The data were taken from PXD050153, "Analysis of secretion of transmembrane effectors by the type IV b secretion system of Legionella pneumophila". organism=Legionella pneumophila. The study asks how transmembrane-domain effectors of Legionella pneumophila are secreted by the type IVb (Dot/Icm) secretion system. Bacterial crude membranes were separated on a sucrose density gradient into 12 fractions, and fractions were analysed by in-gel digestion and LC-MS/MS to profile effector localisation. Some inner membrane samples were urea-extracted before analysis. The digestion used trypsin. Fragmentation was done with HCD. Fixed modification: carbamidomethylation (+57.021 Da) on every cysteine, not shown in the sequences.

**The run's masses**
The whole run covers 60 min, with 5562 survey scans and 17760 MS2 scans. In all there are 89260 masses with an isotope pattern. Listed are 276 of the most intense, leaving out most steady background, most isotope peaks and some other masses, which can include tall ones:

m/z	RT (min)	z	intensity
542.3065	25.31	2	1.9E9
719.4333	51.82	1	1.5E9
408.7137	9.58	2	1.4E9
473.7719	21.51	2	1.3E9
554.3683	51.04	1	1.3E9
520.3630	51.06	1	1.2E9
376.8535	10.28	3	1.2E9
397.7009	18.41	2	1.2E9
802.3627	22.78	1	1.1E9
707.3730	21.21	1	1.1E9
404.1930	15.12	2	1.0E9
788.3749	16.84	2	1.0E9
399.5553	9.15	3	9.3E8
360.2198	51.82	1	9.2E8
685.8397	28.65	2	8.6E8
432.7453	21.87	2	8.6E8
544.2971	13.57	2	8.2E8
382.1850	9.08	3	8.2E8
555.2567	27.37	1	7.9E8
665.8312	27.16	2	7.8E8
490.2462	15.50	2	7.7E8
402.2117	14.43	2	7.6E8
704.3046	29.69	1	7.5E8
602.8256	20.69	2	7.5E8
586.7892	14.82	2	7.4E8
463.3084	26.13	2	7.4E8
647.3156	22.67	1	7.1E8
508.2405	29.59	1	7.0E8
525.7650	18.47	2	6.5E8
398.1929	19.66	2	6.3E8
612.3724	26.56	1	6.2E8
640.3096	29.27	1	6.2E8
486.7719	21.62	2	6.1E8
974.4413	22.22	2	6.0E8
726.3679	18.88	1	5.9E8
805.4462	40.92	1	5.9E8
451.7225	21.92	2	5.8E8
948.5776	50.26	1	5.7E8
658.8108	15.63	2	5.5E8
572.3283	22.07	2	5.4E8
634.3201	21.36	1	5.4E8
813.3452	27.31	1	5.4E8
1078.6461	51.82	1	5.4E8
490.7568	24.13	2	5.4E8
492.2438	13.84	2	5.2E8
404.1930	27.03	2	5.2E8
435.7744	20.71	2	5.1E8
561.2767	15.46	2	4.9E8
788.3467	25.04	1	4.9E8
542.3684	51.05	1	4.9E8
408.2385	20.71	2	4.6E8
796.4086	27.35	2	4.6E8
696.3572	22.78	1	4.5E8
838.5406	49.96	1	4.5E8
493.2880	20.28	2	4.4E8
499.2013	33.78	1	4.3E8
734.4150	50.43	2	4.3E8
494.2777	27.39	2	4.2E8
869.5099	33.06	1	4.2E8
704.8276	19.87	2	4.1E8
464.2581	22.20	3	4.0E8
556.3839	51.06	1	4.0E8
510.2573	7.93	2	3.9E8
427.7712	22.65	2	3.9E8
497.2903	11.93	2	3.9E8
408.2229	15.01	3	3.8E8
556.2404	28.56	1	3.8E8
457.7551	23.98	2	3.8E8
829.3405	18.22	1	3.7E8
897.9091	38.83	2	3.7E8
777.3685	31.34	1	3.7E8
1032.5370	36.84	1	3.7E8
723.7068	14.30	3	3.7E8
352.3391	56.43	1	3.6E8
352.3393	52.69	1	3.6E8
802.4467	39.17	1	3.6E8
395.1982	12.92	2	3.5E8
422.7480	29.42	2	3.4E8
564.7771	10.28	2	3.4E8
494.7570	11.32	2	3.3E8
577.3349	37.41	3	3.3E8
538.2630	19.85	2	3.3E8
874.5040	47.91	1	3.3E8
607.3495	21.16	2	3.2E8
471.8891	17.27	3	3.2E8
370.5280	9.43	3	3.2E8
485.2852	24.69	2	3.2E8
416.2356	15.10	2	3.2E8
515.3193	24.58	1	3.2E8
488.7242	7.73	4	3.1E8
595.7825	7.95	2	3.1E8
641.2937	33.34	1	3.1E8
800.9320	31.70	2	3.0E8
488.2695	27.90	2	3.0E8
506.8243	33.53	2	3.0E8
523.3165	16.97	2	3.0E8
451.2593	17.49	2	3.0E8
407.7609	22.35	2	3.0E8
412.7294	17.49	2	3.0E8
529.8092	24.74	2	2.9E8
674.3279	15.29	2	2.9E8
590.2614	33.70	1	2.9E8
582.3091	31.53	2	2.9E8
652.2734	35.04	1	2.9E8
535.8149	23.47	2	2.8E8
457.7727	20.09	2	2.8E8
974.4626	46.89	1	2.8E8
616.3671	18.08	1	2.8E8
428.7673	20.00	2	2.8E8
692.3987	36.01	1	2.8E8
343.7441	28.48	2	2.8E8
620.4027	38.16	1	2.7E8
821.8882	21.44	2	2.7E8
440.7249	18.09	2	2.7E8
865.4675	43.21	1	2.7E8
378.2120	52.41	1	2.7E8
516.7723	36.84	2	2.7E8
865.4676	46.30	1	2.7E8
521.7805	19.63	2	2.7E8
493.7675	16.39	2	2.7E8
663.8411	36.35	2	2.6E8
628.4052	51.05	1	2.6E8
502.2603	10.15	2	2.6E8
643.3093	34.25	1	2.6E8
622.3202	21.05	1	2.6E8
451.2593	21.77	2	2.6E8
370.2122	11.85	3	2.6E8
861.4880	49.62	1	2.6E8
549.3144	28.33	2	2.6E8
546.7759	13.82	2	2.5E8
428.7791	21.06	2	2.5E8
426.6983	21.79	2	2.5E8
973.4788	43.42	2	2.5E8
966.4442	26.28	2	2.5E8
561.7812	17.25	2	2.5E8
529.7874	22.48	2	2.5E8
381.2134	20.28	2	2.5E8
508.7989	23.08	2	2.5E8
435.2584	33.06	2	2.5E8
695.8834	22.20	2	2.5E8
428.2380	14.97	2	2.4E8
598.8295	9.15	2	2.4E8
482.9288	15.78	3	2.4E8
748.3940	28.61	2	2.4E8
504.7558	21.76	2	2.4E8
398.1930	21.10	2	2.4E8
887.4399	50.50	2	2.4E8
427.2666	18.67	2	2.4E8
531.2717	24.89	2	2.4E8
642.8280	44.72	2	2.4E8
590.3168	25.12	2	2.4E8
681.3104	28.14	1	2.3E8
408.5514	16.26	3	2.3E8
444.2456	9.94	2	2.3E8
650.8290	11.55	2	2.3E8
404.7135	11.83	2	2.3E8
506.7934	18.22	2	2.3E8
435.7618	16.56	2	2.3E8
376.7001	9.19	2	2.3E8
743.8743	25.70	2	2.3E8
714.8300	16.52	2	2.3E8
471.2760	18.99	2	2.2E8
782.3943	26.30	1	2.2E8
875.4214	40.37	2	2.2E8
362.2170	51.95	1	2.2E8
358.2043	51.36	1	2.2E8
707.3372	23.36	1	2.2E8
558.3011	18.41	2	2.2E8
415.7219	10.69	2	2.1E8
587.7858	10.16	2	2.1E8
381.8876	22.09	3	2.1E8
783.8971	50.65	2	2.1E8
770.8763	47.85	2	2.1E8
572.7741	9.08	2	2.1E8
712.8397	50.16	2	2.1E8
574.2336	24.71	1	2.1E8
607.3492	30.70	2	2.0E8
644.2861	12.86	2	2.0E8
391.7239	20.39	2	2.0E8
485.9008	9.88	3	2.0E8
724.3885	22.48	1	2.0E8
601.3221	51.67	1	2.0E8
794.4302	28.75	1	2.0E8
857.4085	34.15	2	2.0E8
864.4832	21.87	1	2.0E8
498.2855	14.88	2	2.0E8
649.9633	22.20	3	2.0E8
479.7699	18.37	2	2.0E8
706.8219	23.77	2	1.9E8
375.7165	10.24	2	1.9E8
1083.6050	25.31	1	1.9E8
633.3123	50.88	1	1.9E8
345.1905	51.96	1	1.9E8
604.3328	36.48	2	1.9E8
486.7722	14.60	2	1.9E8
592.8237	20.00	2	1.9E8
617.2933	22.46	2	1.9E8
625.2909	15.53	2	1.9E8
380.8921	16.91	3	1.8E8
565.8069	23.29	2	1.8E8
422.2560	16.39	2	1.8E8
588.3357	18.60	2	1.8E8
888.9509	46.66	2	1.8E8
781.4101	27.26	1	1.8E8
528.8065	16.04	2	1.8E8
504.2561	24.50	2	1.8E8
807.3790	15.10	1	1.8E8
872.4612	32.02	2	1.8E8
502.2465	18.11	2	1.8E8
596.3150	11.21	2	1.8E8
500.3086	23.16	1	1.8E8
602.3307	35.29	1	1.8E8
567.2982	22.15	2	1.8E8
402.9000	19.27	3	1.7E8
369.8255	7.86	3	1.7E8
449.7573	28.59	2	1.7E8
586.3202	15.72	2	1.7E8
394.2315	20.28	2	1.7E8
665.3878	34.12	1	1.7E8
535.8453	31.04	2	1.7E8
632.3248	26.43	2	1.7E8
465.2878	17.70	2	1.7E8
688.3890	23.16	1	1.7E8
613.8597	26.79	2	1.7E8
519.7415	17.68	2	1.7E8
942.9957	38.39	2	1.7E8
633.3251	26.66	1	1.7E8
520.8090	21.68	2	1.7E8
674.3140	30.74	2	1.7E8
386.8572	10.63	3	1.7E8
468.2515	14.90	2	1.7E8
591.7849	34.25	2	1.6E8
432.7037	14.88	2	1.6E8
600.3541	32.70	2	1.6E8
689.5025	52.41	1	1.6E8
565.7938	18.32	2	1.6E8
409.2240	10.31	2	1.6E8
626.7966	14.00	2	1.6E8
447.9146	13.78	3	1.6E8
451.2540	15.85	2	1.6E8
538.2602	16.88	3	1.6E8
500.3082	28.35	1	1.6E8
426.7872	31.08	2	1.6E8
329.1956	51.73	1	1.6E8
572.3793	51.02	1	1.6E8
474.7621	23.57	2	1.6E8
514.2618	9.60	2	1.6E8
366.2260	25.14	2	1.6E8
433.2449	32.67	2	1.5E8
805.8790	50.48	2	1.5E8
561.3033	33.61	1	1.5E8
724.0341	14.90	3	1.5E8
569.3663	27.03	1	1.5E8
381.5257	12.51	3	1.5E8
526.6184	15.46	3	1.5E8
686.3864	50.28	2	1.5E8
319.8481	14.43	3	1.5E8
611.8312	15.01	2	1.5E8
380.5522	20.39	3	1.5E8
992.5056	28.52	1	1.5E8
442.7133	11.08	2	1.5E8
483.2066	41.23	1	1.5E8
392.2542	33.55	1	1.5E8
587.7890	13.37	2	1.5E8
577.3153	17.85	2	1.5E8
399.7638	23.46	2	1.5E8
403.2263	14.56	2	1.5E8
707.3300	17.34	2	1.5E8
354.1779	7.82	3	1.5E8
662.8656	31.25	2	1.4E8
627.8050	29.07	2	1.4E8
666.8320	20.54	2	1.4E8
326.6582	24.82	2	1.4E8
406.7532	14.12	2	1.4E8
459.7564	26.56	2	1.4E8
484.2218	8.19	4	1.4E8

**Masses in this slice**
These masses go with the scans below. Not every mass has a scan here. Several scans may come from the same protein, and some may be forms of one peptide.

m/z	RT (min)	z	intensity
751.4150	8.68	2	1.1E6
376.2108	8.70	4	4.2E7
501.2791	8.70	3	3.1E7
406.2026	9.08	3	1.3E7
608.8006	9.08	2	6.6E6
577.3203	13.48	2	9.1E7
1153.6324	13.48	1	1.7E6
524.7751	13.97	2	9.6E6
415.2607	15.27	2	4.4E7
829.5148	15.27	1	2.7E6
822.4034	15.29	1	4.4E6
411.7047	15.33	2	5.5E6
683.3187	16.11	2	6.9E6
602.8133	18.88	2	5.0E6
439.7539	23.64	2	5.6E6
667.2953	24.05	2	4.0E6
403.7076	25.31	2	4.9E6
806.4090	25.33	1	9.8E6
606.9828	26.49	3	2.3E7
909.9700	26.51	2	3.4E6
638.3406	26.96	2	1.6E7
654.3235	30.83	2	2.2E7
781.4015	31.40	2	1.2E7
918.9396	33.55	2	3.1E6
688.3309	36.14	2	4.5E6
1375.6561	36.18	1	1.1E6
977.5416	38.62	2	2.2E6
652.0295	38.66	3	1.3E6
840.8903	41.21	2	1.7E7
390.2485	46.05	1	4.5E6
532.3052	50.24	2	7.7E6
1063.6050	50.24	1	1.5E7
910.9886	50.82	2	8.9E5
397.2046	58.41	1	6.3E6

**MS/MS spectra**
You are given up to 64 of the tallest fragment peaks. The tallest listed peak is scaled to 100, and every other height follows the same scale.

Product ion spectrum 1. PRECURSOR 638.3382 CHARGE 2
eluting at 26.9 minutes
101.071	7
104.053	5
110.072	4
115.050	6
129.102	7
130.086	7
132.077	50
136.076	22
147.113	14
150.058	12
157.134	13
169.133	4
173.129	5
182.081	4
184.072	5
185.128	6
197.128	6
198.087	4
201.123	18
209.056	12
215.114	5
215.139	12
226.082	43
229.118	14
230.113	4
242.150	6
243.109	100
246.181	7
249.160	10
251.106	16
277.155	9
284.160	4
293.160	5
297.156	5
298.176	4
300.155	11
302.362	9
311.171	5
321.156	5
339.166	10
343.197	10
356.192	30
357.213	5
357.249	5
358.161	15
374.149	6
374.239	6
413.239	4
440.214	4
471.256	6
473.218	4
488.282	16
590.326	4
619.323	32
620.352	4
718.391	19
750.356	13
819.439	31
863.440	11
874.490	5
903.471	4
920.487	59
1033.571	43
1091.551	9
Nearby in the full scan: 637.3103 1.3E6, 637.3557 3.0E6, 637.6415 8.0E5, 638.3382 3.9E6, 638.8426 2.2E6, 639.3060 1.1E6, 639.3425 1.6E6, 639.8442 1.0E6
Match: NQLTTVMNQVK (0.99)
Assigned peaks:
imm(Q): 101.071
imm(M): 104.053
y1-H2O: 129.102
y1-NH3: 130.086
y1: 147.113
int TV-CO: 173.129
int LT-H2O: 197.128
int TV: 201.123
a2: 215.114
int LT: 215.139
b2-NH3: 226.082
int QL: 242.150
b2: 243.109
y2: 246.181
b3-NH3: 339.166
int QLT: 343.197
b3: 356.192
y3-NH3: 357.213
int MNQ: 374.149
y3: 374.239
b4-NH3: 440.214
y4-NH3: 471.256
int VMNQ: 473.218
y4: 488.282
y5: 619.323
y6: 718.391
y7: 819.439
y8: 920.487
y9: 1033.571

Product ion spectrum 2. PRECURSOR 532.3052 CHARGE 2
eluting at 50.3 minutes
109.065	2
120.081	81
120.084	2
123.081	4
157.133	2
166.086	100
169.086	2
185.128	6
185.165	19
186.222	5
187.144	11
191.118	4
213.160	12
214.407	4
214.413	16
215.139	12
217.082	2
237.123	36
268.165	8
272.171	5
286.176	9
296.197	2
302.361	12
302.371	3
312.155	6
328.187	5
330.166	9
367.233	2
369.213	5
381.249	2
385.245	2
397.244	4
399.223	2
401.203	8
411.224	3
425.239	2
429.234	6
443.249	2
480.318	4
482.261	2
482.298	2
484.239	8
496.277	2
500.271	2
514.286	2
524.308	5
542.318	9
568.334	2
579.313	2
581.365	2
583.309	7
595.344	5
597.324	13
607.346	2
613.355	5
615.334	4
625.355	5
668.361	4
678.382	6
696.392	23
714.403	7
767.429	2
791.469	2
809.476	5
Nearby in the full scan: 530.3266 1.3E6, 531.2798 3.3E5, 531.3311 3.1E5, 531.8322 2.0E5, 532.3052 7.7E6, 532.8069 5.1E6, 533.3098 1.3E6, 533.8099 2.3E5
Match: VLDTLATLAF (0.99)
Assigned peaks:
imm(F): 120.081
int LA-CO: 157.133
y1: 166.086
int LA: 185.128
a2: 185.165
int TL-CO: 187.144
b2: 213.160
int TL: 215.139
int DT: 217.082
y2: 237.123
int TLA-H2O: 268.165
int TLA: 286.176
int LDT-H2O: 312.155
b3: 328.187
int LDT: 330.166
int DTLA: 401.203
b4-H2O: 411.224
b4: 429.234
int LDTL: 443.249
b5-H2O: 524.308
b5: 542.318
b6-H2O: 595.344
b6: 613.355
b7-H2O: 696.392
b7: 714.403
b8-H2O: 809.476

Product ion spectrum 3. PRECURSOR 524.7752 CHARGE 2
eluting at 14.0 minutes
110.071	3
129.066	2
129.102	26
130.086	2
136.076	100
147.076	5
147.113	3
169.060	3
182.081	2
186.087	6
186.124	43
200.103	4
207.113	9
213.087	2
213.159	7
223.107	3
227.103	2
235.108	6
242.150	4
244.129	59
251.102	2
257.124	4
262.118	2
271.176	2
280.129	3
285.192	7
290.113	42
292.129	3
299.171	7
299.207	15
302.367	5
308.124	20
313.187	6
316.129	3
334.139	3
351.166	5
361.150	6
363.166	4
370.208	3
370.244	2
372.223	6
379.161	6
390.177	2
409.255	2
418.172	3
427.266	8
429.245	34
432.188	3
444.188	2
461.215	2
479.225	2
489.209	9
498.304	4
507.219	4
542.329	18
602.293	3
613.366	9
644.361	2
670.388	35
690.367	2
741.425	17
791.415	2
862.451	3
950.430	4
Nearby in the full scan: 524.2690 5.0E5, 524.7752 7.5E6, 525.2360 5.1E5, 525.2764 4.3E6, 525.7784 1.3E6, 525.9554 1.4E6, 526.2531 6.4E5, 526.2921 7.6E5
Match: GSYAGAIGKPQ (0.99)
Assigned peaks:
y1-H2O: 129.066
imm(Y): 136.076
y1: 147.076
int GK: 186.124
int AGA: 200.103
int YA-CO: 207.113
int SY-CO: 223.107
y2-NH3: 227.103
int YA: 235.108
int GAI: 242.150
y2: 244.129
int SY: 251.102
a3: 280.129
b3-H2O: 290.113
int YAG: 292.129
int GAIG: 299.171
int IGK: 299.207
b3: 308.124
int AGAI: 313.187
a4: 351.166
b4-H2O: 361.150
int YAGA: 363.166
int AIGK: 370.244
y3: 372.223
b4: 379.161
b5-H2O: 418.172
y4: 429.245
a6: 479.225
b6-H2O: 489.209
b6: 507.219
y5: 542.329
b7-H2O: 602.293
y6: 613.366
y7: 670.388
y8: 741.425

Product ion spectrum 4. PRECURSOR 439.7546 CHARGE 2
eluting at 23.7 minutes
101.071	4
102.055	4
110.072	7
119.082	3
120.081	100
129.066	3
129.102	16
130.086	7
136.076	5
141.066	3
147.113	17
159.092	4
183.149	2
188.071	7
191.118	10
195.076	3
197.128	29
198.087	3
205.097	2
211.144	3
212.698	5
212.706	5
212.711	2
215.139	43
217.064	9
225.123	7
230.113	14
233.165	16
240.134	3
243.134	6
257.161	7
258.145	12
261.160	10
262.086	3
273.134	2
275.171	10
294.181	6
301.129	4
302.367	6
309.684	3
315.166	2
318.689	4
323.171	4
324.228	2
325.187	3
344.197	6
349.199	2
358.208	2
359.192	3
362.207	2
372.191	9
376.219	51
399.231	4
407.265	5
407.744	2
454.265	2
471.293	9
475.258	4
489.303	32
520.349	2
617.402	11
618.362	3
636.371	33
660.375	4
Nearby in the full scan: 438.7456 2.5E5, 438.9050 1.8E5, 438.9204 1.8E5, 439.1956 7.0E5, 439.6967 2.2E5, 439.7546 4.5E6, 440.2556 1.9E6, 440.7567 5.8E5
Match: ELFLTQK (0.95)
Assigned peaks:
imm(Q): 101.071
a1: 102.055
imm(F): 120.081
y1-H2O: 129.102
y1-NH3: 130.086
y1: 147.113
a2: 215.139
b2-H2O: 225.123
int TQ: 230.113
int LF-CO: 233.165
b2: 243.134
y2-H2O: 257.161
y2-NH3: 258.145
int LF: 261.160
y2: 275.171
y5-H2O(2+): 309.684
y5(2+): 318.689
y3-H2O: 358.208
y3-NH3: 359.192
a3: 362.207
b3-H2O: 372.191
y3: 376.219
y4-H2O: 471.293
y4: 489.303
y5-H2O: 618.362
y5: 636.371

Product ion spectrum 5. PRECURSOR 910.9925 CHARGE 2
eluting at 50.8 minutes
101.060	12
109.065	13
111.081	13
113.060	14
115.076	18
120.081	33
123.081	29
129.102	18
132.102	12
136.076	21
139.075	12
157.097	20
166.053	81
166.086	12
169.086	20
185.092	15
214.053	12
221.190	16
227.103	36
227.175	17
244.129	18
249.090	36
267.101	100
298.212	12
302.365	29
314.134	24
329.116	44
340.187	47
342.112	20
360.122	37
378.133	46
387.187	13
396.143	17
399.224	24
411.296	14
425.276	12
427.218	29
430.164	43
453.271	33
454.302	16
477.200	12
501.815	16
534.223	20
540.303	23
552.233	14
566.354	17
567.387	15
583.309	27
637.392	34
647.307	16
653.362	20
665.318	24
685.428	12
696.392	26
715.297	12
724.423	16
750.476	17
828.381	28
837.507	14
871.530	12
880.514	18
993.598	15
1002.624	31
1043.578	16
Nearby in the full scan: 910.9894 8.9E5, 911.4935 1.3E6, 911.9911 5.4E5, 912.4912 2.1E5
Match: YGVSPEIIIAILGVETM[Oxidation] (0.85)
Assigned peaks:
imm(Y): 136.076
y1: 166.053
int GVS: 244.129
y2-H2O: 249.090
y2: 267.101
int IIA: 298.212
int SPE: 314.134
int PEI: 340.187
y3-H2O: 378.133
int GVET: 387.187
y3: 396.143
int LGVE: 399.224
int IIIA: 411.296
int SPEI: 427.218
int PEII: 453.271
y4-H2O: 477.200
y5-H2O: 534.223
y5: 552.233
int PEIII: 566.354
int PEIIIA: 637.392
y6-H2O: 647.307
y6: 665.318
b10: 1043.578

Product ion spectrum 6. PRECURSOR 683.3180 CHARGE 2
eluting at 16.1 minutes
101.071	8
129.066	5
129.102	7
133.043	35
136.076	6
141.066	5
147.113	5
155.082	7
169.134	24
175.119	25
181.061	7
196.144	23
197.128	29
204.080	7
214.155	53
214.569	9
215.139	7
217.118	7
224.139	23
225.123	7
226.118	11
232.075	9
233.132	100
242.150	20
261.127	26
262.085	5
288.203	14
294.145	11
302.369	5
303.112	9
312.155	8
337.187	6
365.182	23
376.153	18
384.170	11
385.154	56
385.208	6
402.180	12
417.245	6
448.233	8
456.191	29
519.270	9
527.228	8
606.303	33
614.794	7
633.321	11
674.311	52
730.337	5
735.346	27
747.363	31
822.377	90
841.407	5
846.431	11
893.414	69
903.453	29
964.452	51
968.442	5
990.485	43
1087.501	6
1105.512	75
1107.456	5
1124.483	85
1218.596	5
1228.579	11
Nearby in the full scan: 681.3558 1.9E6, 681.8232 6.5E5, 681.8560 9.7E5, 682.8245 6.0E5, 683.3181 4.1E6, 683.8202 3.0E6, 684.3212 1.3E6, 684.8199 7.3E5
Match: no peptide assigned

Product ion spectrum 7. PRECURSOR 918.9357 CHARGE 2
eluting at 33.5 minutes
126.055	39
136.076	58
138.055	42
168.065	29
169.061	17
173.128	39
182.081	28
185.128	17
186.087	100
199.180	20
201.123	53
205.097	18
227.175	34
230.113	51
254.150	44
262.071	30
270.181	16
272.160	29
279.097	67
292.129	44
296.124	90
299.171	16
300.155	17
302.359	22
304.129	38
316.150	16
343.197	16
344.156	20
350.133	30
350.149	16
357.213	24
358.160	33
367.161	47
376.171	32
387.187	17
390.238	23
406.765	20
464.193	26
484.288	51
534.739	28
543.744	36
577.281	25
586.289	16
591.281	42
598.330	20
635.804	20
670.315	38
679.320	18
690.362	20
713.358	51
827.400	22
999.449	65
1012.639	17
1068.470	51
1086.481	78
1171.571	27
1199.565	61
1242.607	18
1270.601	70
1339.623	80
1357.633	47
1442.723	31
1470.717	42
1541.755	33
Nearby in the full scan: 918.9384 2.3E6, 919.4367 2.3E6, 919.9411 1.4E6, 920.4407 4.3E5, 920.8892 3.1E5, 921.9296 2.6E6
Match: RDLVNDNGDSIASIANY (0.90)
Assigned peaks:
imm(Y): 136.076
int SI-CO: 173.128
y1: 182.081
int IA: 185.128
int AN: 186.087
int SI: 201.123
int SIA-H2O: 254.150
int SIA: 272.160
y2-NH3: 279.097
y2: 296.124
int IAN: 299.171
int DSI: 316.150
int ASIA: 343.197
y3-NH3: 350.133
y3: 367.161
int DSIA: 387.187
b4: 484.288
b10-H2O(2+): 534.739
b10(2+): 543.744
b11-H2O(2+): 591.281
b5: 598.330
b12(2+): 635.804
b13-H2O(2+): 670.315
b13(2+): 679.320
b6: 713.358
b7: 827.400
b9: 999.449
b10-H2O: 1068.470
b10: 1086.481
a11: 1171.571
b11: 1199.565
a12: 1242.607
b12: 1270.601
b13-H2O: 1339.623
b13: 1357.633
a14: 1442.723
b14: 1470.717
b15: 1541.755

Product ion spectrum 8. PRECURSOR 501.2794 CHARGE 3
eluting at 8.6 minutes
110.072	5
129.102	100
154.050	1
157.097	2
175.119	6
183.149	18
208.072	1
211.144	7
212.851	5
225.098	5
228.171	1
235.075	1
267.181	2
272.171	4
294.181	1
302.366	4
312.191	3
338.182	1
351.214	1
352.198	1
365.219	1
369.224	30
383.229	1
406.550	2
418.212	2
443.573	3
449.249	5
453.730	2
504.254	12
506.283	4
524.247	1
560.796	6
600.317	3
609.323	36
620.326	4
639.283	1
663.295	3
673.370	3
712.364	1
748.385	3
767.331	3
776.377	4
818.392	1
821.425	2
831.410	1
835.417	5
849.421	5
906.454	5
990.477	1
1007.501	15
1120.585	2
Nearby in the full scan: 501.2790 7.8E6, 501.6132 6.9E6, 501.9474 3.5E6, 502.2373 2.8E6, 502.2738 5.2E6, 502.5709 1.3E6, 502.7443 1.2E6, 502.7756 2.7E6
Match: GVKPITASQNHPPR (0.99)
Assigned peaks:
imm(H): 110.072
a2: 129.102
b2: 157.097
y1: 175.119
int PI-CO: 183.149
int PI: 211.144
int VK: 228.171
b3-H2O: 267.181
y2: 272.171
int PIT-H2O: 294.181
int PIT: 312.191
y3-H2O: 351.214
y3-NH3: 352.198
b4-NH3: 365.219
y3: 369.224
int PITA: 383.229
y11(3+): 406.550
y7(2+): 418.212
y12(3+): 449.249
y8(2+): 453.730
y9(2+): 504.254
y4: 506.283
y10(2+): 560.796
y11-H2O(2+): 600.317
y11(2+): 609.323
y5: 620.326
y12(2+): 673.370
y6: 748.385
y7-NH3: 818.392
y7: 835.417
y8: 906.454
y9-NH3: 990.477
y9: 1007.501
y10: 1120.585

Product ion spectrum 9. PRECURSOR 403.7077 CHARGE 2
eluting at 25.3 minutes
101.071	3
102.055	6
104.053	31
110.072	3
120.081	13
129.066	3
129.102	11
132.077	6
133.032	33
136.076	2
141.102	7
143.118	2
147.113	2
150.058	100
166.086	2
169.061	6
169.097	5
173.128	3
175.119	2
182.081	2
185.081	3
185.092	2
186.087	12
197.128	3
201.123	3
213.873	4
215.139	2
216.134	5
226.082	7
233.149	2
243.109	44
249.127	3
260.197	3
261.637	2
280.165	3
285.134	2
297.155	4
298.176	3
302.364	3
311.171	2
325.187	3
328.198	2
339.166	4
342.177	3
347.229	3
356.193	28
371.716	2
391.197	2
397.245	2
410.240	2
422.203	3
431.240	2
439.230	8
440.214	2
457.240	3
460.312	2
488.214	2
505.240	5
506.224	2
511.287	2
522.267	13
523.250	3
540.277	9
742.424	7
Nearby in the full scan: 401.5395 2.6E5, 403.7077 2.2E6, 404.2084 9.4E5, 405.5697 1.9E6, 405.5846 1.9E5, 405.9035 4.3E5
Against scan 1, the neutral mass is about 469.26 Da lighter. Recurring here: scan 1's b2 and b3. Shifted by that mass: that scan's y5 to 150.058 (y1 here), y6 to 249.127 (y2 here).
Match: NQLTTVM (0.95)
Assigned peaks:
imm(Q): 101.071
imm(M): 104.053
y1: 150.058
int TV-CO: 173.128
int LT-H2O: 197.128
int TV: 201.123
int LT: 215.139
b2-NH3: 226.082
b2: 243.109
y2: 249.127
a3: 328.198
b3-NH3: 339.166
b3: 356.193
b4-H2O: 439.230
b4-NH3: 440.214
b4: 457.240
b5-H2O: 540.277

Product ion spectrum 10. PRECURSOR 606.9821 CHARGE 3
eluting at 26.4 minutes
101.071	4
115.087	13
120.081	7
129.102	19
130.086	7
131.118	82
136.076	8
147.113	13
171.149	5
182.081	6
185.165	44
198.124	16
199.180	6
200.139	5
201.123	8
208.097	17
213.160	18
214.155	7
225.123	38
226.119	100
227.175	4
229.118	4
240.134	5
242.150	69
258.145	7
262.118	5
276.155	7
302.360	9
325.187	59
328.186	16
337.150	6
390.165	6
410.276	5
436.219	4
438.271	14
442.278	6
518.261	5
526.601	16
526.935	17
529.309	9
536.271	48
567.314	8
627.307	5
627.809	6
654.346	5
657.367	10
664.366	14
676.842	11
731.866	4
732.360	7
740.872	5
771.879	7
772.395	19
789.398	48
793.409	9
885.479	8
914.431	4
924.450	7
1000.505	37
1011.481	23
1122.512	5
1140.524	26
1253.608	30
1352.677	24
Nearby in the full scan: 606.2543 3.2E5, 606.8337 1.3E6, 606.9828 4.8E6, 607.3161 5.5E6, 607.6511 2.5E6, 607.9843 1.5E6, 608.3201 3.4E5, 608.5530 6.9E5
Match: LQPQVIESMEKPYEK (0.99)
Assigned peaks:
imm(Q): 101.071
y1-H2O: 129.102
y1-NH3: 130.086
imm(Y): 136.076
y1: 147.113
int VI-CO: 185.165
int QP-CO: 198.124
int VI: 213.160
a2: 214.155
b2-NH3: 225.123
int QP: 226.119
b2: 242.150
y2-H2O: 258.145
y2: 276.155
int PQV: 325.187
int PYE: 390.165
int PQVI: 438.271
y4-H2O: 518.261
y13(3+): 526.601
y13(3+) M+1: 526.935
y4: 536.271
int PQVIE: 567.314
y10(2+): 627.307
y10(2+) M+1: 627.809
int PQVIES: 654.346
y5: 664.366
y11(2+): 676.842
y12-H2O(2+): 731.866
y12-NH3(2+): 732.360
y12(2+): 740.872
b13(2+): 772.395
y13(2+): 789.398
y6: 793.409
y7: 924.450
y8: 1011.481
y9-H2O: 1122.512
y9: 1140.524
y10: 1253.608
y11: 1352.677

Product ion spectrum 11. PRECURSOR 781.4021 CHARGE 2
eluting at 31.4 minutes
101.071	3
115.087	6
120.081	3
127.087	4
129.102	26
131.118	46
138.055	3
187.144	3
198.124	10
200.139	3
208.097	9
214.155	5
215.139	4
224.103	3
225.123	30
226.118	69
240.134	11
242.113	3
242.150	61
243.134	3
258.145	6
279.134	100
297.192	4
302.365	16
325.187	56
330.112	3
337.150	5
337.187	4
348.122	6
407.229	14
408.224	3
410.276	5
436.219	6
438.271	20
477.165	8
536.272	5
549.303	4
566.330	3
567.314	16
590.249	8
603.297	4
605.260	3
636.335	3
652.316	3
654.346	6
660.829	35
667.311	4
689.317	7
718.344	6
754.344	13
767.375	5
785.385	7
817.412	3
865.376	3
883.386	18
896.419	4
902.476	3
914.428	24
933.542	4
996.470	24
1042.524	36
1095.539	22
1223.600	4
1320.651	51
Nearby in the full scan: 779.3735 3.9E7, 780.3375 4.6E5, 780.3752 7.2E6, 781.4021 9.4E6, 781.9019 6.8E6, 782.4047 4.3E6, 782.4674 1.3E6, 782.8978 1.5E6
Against scan 10, the neutral mass is about 257.13 Da lighter. Recurring here: that scan's b2. Shifted by that mass: scan 10's y4 to 279.134 (y2 here), y5 to 407.229 (y3 here), y6 to 536.272 (y4 here), y7 to 667.311 (y5 here), y8 to 754.344 (y6 here).
Match: LQPQVIESMEKPY (0.99)
Assigned peaks:
imm(Q): 101.071
int QP-CO: 198.124
a2: 214.155
int IE-CO: 215.139
b2-NH3: 225.123
int QP: 226.118
int EK-H2O: 240.134
b2: 242.150
int IE: 243.134
int EK: 258.145
y2: 279.134
int PQV: 325.187
int ESM-H2O: 330.112
int ESM: 348.122
y3: 407.229
int PQVI: 438.271
int ESME: 477.165
y4: 536.272
b5-NH3: 549.303
b5: 566.330
int PQVIE: 567.314
y10-H2O(2+): 603.297
y11-NH3(2+): 652.316
int PQVIES: 654.346
y11(2+): 660.829
y5: 667.311
y6: 754.344
y7-H2O: 865.376
y7: 883.386
y8: 996.470
y9: 1095.539
y10: 1223.600
y11: 1320.651

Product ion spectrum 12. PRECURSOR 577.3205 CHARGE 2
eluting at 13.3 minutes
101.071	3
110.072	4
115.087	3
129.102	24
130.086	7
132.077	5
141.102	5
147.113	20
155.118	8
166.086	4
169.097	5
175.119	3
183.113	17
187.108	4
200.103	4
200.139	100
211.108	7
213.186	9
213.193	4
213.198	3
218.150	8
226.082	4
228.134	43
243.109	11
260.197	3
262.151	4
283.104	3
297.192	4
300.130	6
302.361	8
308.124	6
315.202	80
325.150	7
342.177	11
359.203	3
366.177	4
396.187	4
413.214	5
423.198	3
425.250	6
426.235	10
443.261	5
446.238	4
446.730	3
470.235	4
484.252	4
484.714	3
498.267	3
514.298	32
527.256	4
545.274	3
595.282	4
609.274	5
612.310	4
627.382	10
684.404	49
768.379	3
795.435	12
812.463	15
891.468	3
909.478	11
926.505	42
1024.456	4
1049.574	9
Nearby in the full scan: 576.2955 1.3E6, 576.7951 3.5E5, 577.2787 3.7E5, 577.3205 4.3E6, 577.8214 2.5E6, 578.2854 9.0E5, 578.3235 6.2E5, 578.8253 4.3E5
Match: NLNQGIAQPAK (0.99)
Assigned peaks:
imm(Q): 101.071
y1-H2O: 129.102
y1-NH3: 130.086
int PA-CO: 141.102
y1: 147.113
int PA: 169.097
int AQ: 200.103
a2: 200.139
b2-NH3: 211.108
y2: 218.150
b2: 228.134
int NQ: 243.109
y3-H2O: 297.192
int NQG: 300.130
y3: 315.202
b3-NH3: 325.150
b3: 342.177
int LNQG: 413.214
y4-H2O: 425.250
y4-NH3: 426.235
y4: 443.261
b4: 470.235
y5: 514.298
b5: 527.256
y6: 627.382
y7: 684.404
y8-NH3: 795.435
y8: 812.463
y9-NH3: 909.478
y9: 926.505

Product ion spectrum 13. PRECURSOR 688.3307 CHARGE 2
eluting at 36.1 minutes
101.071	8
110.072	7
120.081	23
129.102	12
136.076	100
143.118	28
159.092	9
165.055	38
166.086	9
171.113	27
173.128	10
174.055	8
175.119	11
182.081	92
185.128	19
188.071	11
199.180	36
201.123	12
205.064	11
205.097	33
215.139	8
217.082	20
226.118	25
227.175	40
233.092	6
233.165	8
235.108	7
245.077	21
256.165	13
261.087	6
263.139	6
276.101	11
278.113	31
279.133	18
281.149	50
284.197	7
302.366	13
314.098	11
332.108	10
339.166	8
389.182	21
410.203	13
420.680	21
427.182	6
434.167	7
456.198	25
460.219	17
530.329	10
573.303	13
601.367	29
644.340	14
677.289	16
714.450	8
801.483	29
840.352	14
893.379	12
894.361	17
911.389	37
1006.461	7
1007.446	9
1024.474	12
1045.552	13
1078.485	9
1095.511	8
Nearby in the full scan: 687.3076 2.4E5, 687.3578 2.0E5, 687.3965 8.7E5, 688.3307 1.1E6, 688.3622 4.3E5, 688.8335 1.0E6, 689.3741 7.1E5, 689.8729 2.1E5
Match: YNSSPQYALAVY (0.99)
Assigned peaks:
imm(Q): 101.071
imm(Y): 136.076
y1: 182.081
int ALA: 256.165
b2-NH3: 261.087
y2-H2O: 263.139
b2: 278.113
y2: 281.149
int LAV: 284.197
int PQY: 389.182
b4-H2O: 434.167
int PQYA: 460.219
int PQYAL: 573.303
int PQYALA: 644.340
b6: 677.289
b7: 840.352
b8-H2O: 893.379
b8-NH3: 894.361
b8: 911.389
b9-H2O: 1006.461
b9-NH3: 1007.446
b9: 1024.474
b10-NH3: 1078.485
b10: 1095.511

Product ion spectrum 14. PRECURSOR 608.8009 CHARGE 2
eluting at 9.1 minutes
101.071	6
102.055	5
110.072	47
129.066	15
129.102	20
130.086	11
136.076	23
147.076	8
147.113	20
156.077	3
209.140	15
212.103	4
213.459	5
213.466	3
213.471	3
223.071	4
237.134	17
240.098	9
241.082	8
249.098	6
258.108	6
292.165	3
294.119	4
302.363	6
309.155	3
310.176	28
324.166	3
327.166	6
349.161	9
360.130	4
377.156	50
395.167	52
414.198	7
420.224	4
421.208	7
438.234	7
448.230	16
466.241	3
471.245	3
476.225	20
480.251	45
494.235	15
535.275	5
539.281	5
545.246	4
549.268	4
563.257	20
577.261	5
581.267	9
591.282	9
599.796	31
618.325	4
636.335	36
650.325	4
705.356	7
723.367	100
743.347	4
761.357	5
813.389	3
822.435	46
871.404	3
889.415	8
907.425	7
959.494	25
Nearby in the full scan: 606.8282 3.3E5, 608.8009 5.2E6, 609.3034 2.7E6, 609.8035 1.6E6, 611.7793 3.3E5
Match: EQHVSPTQYK (0.99)
Assigned peaks:
imm(Q): 101.071
a1: 102.055
imm(H): 110.072
y1-H2O: 129.102
y1-NH3: 130.086
imm(Y): 136.076
y1: 147.113
int HV-CO: 209.140
int HV: 237.134
b2-H2O: 240.098
b2-NH3: 241.082
b2: 258.108
y2-H2O: 292.165
int PTQ-H2O: 309.155
y2: 310.176
int HVS: 324.166
int PTQ: 327.166
b3-H2O: 377.156
b3: 395.167
int SPTQ: 414.198
y3-H2O: 420.224
y3-NH3: 421.208
y3: 438.234
a4: 466.241
y8-H2O(2+): 471.245
b4-H2O: 476.225
y8(2+): 480.251
b4: 494.235
y9-H2O(2+): 535.275
y4: 539.281
b5-H2O: 563.257
b5: 581.267
precursor-H2O(2+): 599.796
y5-H2O: 618.325
y5: 636.335
y6-H2O: 705.356
y6: 723.367
b7-H2O: 761.357
y7: 822.435
b8-H2O: 889.415
b8: 907.425
y8: 959.494

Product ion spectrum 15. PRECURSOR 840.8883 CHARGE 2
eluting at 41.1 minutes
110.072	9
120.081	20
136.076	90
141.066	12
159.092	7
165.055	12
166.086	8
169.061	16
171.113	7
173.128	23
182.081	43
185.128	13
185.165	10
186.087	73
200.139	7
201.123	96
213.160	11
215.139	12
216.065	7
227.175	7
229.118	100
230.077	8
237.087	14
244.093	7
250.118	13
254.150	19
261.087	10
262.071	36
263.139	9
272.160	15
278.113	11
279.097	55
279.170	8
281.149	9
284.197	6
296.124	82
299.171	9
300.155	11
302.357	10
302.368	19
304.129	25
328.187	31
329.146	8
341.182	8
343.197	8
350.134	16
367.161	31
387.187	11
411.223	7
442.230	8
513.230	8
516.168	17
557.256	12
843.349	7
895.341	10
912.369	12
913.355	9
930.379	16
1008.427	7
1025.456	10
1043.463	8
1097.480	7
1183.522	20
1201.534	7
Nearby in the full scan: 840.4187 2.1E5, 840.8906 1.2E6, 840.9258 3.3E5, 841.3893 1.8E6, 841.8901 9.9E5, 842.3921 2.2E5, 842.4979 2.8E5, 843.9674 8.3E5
Relative to scan 7, this peptide measures about 156.09 Da lighter. Shared peaks include scan 7's y1, y2 and y3. Moved by the same mass: that scan's b4 to 328.187 (b3 here), b5 to 442.230 (b4 here), b6 to 557.256 (b5 here), b9 to 843.349 (b8 here), b10 to 930.379 (b9 here).
Match: DLVNDNGDSIASIANY (0.99)
Assigned peaks:
imm(Y): 136.076
y1: 182.081
int IA: 185.128
int LV-CO: 185.165
int AN: 186.087
a2: 201.123
int LV: 213.160
b2: 229.118
int ND: 230.077
int SIA-H2O: 254.150
int SIA: 272.160
y2-H2O: 278.113
y2-NH3: 279.097
y2: 296.124
int IAN: 299.171
b3: 328.187
int VND: 329.146
int ASIA: 343.197
y3-NH3: 350.134
y3: 367.161
int DSIA: 387.187
b4: 442.230
b5: 557.256
b8: 843.349
b9-H2O: 912.369
b9-NH3: 913.355
b9: 930.379
b10-H2O: 1025.456
b10: 1043.463
b11-NH3: 1097.480
b12-H2O: 1183.522
b12: 1201.534

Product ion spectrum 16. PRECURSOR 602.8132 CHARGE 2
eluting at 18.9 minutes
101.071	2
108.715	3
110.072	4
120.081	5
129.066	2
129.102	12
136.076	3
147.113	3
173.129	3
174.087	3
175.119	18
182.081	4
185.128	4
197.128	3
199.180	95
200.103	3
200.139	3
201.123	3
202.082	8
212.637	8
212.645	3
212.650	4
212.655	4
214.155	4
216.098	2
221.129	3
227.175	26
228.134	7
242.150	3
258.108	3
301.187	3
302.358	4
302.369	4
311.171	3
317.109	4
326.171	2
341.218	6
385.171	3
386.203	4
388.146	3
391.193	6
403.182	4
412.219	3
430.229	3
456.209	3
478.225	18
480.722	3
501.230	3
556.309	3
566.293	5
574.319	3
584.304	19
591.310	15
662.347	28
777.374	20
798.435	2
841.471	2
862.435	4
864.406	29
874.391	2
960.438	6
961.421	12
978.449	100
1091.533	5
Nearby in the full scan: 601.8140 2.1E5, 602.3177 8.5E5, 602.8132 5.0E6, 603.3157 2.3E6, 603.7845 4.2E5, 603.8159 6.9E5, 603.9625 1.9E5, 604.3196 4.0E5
Match: LINSDALSTDR (0.65); else LLNSDALSTDR (0.30)
Mass alone cannot separate the I and L versions.
Assigned peaks, assuming the first:
int LS-CO: 173.129
int NS-CO: 174.087
y1: 175.119
int AL: 185.128
a2: 199.180
int IN-CO: 200.139
int LS: 201.123
int NS: 202.082
b2: 227.175
int IN: 228.134
int NSD: 317.109
b3: 341.218
int NSDA: 388.146
y3: 391.193
y4: 478.225
y9-H2O(2+): 480.722
y5: 591.310
y6: 662.347
y7: 777.374
y8: 864.406
y9-H2O: 960.438
y9-NH3: 961.421
y9: 978.449
y10: 1091.533

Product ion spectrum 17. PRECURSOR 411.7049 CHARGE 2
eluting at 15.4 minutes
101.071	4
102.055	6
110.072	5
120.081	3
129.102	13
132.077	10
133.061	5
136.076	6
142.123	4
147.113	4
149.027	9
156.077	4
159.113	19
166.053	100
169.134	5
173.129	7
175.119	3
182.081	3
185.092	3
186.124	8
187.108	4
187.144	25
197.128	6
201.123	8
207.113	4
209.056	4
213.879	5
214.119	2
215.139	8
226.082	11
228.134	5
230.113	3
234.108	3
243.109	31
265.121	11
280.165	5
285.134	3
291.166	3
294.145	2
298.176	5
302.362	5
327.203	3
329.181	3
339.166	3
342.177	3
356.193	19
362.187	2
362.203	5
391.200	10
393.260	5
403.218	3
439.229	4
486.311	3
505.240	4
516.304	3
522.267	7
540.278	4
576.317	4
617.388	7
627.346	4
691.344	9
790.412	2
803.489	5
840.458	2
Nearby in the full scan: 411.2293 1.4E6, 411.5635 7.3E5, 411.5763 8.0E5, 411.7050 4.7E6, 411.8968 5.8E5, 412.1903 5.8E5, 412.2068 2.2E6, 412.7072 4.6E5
Against scan 9, the neutral mass is about 15.99 Da heavier. Recurring here: scan 9's b2 and b3. Moved by the same mass: scan 9's y1 to 166.053, y2 to 265.121.
Match: NQLTTVM[Oxidation] (0.95)
Assigned peaks:
imm(Q): 101.071
y1-CH4SO: 102.055
y1: 166.053
y2-CH4SO: 201.123
b2-NH3: 226.082
b2: 243.109
y2: 265.121
b3-NH3: 339.166
b3: 356.193
y4-CH4SO: 403.218
b4-H2O: 439.229
y5-CH4SO: 516.304
b5-H2O: 540.278
y6-NH3: 691.344

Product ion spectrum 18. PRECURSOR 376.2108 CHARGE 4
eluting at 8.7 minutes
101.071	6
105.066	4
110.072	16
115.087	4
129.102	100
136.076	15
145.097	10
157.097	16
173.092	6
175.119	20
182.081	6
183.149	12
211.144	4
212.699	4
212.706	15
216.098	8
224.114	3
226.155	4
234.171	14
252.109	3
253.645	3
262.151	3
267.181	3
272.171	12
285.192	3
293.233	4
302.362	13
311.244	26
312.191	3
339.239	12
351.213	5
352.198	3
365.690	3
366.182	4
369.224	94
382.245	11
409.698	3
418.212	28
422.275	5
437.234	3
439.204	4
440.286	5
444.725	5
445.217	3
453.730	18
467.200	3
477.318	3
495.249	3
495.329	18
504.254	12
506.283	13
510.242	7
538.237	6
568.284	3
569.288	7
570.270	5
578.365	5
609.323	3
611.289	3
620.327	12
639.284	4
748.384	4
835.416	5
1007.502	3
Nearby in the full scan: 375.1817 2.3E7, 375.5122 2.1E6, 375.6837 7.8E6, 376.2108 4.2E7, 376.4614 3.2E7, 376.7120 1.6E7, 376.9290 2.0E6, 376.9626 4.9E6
The same neutral mass as scan 8, at another charge and at about the same time. Shared peaks include that scan's y5, y6, y7, y7(2+), y8(2+), y9, y9(2+) and y11(2+).
Match: GVKPITASQNHPPR (0.99)
Assigned peaks:
imm(Q): 101.071
imm(H): 110.072
a2: 129.102
int TA-CO: 145.097
b2: 157.097
int TA: 173.092
y1: 175.119
int PI-CO: 183.149
int PI: 211.144
int SQ: 216.098
int NH-CO: 224.114
int KP: 226.155
int NH: 252.109
y4(2+): 253.645
b3-H2O: 267.181
y2: 272.171
b3: 285.192
int PIT: 312.191
int KPI: 339.239
y3-H2O: 351.213
y3-NH3: 352.198
y6-NH3(2+): 366.182
y3: 369.224
b4: 382.245
y7-NH3(2+): 409.698
y7(2+): 418.212
int KPIT: 440.286
y8-H2O(2+): 444.725
y8-NH3(2+): 445.217
y8(2+): 453.730
int SQNH: 467.200
b5-H2O: 477.318
y9-H2O(2+): 495.249
b5: 495.329
y9(2+): 504.254
y4: 506.283
b6-H2O: 578.365
y11(2+): 609.323
y5: 620.327
y6: 748.384
y7: 835.416
y9: 1007.502

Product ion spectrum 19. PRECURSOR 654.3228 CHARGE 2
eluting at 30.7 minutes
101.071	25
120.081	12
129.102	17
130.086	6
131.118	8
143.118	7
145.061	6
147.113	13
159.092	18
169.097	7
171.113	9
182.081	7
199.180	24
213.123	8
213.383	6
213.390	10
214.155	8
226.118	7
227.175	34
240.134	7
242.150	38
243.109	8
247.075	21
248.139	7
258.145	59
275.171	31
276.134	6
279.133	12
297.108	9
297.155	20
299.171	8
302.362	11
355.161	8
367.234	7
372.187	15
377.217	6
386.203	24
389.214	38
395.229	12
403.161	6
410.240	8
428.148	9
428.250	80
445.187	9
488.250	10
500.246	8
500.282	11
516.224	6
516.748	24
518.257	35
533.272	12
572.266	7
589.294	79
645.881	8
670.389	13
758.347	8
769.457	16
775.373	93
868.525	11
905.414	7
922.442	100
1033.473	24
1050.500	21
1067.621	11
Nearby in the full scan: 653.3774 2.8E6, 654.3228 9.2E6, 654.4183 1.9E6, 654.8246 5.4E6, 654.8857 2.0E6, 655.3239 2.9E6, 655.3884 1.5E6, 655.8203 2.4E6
Match: SGLQFWAENQK (0.99)
Assigned peaks:
imm(Q): 101.071
imm(F): 120.081
y1-H2O: 129.102
y1-NH3: 130.086
int GL-CO: 143.118
b2: 145.061
y1: 147.113
imm(W): 159.092
int GL: 171.113
b3-H2O: 240.134
int NQ: 243.109
int QF-CO: 248.139
b3: 258.145
y2: 275.171
int QF: 276.134
int GLQ: 299.171
y3-NH3: 372.187
b4: 386.203
y3: 389.214
y4-H2O: 500.246
y8-H2O(2+): 516.748
y4: 518.257
b5: 533.272
y5-NH3: 572.266
y5: 589.294
y6-NH3: 758.347
y6: 775.373
y7-NH3: 905.414
y7: 922.442
b9: 1033.473
y8: 1050.500
Probably co-isolated: QLAQVVGIPVER, charge 2, m/z 654.89; its peaks: b2 242.150, y4 500.282, y6 670.389, y7 769.457, y8 868.525, y10 1067.621

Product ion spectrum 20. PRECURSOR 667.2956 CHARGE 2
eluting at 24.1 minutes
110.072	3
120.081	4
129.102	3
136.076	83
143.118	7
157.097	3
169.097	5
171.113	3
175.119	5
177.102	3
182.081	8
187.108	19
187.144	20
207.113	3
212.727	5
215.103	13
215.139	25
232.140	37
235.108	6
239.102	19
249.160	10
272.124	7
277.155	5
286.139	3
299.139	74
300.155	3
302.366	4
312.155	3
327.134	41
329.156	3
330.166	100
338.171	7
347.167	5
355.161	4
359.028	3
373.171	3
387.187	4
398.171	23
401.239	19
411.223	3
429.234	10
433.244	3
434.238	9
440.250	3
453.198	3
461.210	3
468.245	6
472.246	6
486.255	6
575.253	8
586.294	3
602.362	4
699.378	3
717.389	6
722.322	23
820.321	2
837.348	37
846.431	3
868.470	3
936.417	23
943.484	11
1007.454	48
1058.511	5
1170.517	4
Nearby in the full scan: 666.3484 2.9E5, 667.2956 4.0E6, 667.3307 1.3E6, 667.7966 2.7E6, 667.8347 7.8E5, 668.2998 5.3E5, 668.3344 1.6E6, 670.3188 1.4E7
Match: YYAVDFNNN[Deamidated]GR (0.99)
Assigned peaks:
imm(F): 120.081
imm(Y): 136.076
int AV-CO: 143.118
int AV: 171.113
y1: 175.119
int VD-CO: 187.108
int YA-CO: 207.113
int VD: 215.103
y2: 232.140
int YA: 235.108
int AVD: 286.139
a2: 299.139
b2: 327.134
y3-H2O: 329.156
y3: 347.167
b3: 398.171
y4: 461.210
y5: 575.253
y6: 722.322
y7-NH3: 820.321
y7: 837.348
y8: 936.417
y9: 1007.454
y10: 1170.517

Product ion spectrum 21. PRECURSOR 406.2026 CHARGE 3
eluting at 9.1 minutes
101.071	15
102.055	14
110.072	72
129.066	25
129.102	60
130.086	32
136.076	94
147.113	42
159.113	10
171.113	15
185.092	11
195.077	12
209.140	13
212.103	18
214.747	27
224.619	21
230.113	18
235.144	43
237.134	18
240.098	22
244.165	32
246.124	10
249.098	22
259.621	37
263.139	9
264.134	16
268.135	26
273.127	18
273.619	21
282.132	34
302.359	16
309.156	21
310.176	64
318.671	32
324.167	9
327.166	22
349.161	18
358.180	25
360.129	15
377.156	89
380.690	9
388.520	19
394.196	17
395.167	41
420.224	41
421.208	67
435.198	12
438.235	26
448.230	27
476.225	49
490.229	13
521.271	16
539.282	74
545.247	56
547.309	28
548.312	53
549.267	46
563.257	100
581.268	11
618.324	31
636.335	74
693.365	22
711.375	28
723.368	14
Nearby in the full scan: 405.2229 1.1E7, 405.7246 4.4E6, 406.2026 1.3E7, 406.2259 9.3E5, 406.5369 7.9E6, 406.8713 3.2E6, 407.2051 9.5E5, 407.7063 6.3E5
Same neutral mass as scan 14, in a different charge state and at about the same time. Shared peaks include scan 14's b3, b5, y1, y2, y3, y4, y5 and y6.
Match: EQHVSPTQYK (0.99)
Assigned peaks:
imm(Q): 101.071
a1: 102.055
imm(H): 110.072
y1-H2O: 129.102
y1-NH3: 130.086
imm(Y): 136.076
y1: 147.113
int SP: 185.092
int HV-CO: 209.140
a2: 230.113
int HV: 237.134
b2-H2O: 240.098
b5-H2O(2+): 282.132
int PTQ-H2O: 309.156
y2: 310.176
y5(2+): 318.671
int HVS: 324.167
int PTQ: 327.166
b3-H2O: 377.156
b3: 395.167
y3-H2O: 420.224
y3-NH3: 421.208
y3: 438.235
b4-H2O: 476.225
int PTQY: 490.229
y4-H2O: 521.271
y4: 539.282
b5-H2O: 563.257
b5: 581.268
y5-H2O: 618.324
y5: 636.335
y6: 723.368

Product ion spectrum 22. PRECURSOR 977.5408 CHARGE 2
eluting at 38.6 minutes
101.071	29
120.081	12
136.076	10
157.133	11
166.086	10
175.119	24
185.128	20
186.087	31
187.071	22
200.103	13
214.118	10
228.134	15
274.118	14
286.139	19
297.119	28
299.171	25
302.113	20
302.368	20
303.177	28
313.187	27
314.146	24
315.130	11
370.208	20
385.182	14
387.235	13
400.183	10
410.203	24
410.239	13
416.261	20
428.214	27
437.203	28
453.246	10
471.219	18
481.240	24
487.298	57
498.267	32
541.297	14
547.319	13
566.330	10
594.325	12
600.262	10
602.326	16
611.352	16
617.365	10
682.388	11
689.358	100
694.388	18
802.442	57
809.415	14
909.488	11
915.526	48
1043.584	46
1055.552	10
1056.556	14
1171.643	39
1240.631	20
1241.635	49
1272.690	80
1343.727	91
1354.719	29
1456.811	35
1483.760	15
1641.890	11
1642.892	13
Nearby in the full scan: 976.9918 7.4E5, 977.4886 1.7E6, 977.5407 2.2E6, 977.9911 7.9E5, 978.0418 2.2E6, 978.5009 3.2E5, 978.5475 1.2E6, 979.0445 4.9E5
Match: IAQGQLATQQLISDAIQR (0.99)
Assigned peaks:
imm(Q): 101.071
a2: 157.133
y1: 175.119
b2: 185.128
int QG: 186.087
int DA: 187.071
int AQ: 200.103
int GQL: 299.171
y2: 303.177
b3: 313.187
int QGQ: 314.146
b4: 370.208
int AQGQ: 385.182
y3: 416.261
int DAIQ: 428.214
b5-NH3: 481.240
y4: 487.298
b5: 498.267
b6-NH3: 594.325
y5: 602.326
b6: 611.352
b7: 682.388
y6: 689.358
y7: 802.442
y8: 915.526
y9: 1043.584
y10: 1171.643
y11: 1272.690
y12: 1343.727
y13: 1456.811
y15: 1641.890
y15 M+1: 1642.892

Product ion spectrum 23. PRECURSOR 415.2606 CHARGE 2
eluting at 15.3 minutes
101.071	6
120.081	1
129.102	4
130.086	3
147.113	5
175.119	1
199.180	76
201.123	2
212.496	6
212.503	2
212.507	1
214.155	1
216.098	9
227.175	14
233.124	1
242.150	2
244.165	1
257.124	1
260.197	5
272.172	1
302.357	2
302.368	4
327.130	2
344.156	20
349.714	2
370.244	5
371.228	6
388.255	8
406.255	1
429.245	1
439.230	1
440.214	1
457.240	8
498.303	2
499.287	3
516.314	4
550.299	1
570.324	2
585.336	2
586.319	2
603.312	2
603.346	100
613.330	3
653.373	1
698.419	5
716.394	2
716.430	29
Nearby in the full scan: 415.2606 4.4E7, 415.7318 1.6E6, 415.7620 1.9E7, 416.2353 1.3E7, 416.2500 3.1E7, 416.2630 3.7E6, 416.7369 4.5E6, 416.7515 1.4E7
Match: LLSQQLK (0.99)
Assigned peaks:
imm(Q): 101.071
y1-H2O: 129.102
y1-NH3: 130.086
y1: 147.113
a2: 199.180
int LS: 201.123
int QL-CO: 214.155
int SQ: 216.098
b2: 227.175
int QL: 242.150
int QQ: 257.124
y2: 260.197
int SQQ: 344.156
y6-H2O(2+): 349.714
y3-H2O: 370.244
y3-NH3: 371.228
y3: 388.255
precursor-H2O(2+): 406.255
int LSQQ: 457.240
y4-H2O: 498.303
y4-NH3: 499.287
y4: 516.314
b5: 570.324
y5-H2O: 585.336
y5-NH3: 586.319
y5: 603.346
y6-H2O: 698.419
y6: 716.430

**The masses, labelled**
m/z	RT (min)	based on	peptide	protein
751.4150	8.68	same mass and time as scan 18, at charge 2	GVKPITASQNHPPR	mltB
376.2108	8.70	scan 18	GVKPITASQNHPPR	mltB
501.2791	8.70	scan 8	GVKPITASQNHPPR	mltB
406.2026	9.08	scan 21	EQHVSPTQYK	mltB
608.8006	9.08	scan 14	EQHVSPTQYK	mltB
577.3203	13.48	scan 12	NLNQGIAQPAK	mltB
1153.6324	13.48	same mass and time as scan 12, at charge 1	NLNQGIAQPAK	mltB
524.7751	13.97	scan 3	GSYAGAIGKPQ	mltB
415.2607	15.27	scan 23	LLSQQLK	mltB
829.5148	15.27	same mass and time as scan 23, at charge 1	LLSQQLK	mltB
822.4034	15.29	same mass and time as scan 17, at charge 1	NQLTTVM[Oxidation]	mltB
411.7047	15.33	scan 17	NQLTTVM[Oxidation]	mltB
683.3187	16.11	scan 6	unknown	-
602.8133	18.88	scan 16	LINSDALSTDR (I or L uncertain)	DNA recombination protein RmuC (A0A2S6F228)
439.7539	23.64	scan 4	ELFLTQK	mltB
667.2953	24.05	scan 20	YYAVDFNNN[Deamidated]GR	mltB
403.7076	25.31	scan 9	NQLTTVM	mltB
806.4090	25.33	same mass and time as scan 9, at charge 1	NQLTTVM	mltB
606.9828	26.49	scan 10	LQPQVIESMEKPYEK	mltB
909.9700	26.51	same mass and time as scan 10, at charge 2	LQPQVIESMEKPYEK	mltB
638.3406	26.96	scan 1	NQLTTVMNQVK	mltB
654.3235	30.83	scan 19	SGLQFWAENQK	mltB
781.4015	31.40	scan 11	LQPQVIESMEKPY	mltB
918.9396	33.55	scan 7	RDLVNDNGDSIASIANY	mltB
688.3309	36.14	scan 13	YNSSPQYALAVY	mltB
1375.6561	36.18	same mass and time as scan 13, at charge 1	YNSSPQYALAVY	mltB
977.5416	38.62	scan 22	IAQGQLATQQLISDAIQR	DNA recombination protein RmuC (A0A2S6F228)
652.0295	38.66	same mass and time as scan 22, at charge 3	IAQGQLATQQLISDAIQR	DNA recombination protein RmuC (A0A2S6F228)
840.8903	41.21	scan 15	DLVNDNGDSIASIANY	mltB
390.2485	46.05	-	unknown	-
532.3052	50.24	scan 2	VLDTLATLAF	mltB
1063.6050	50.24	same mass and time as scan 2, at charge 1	VLDTLATLAF	mltB
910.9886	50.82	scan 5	YGVSPEIIIAILGVETM[Oxidation]	mltB
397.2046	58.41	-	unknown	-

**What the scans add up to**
- Scans 1, 2, 3, 4, 5, 7, 8, 9, 10, 11, 12, 13, 14, 15, 17, 18, 19, 20, 21 and 23: 17 peptides of Lytic murein transglycosylase B (mltB, A0A4Q5N8K2). These scans cover residues 56-81, 89-95, 99-109, 118-134, 144-153, 175-195, 203-230, 237-247, 274-287 and 314-332 of its 347 residues.
- Scans 16 and 22: 2 peptides of DNA recombination protein RmuC (C3928_05485, A0A2S6F228). These scans cover residues 75-92 and 246-256 of its 420 residues.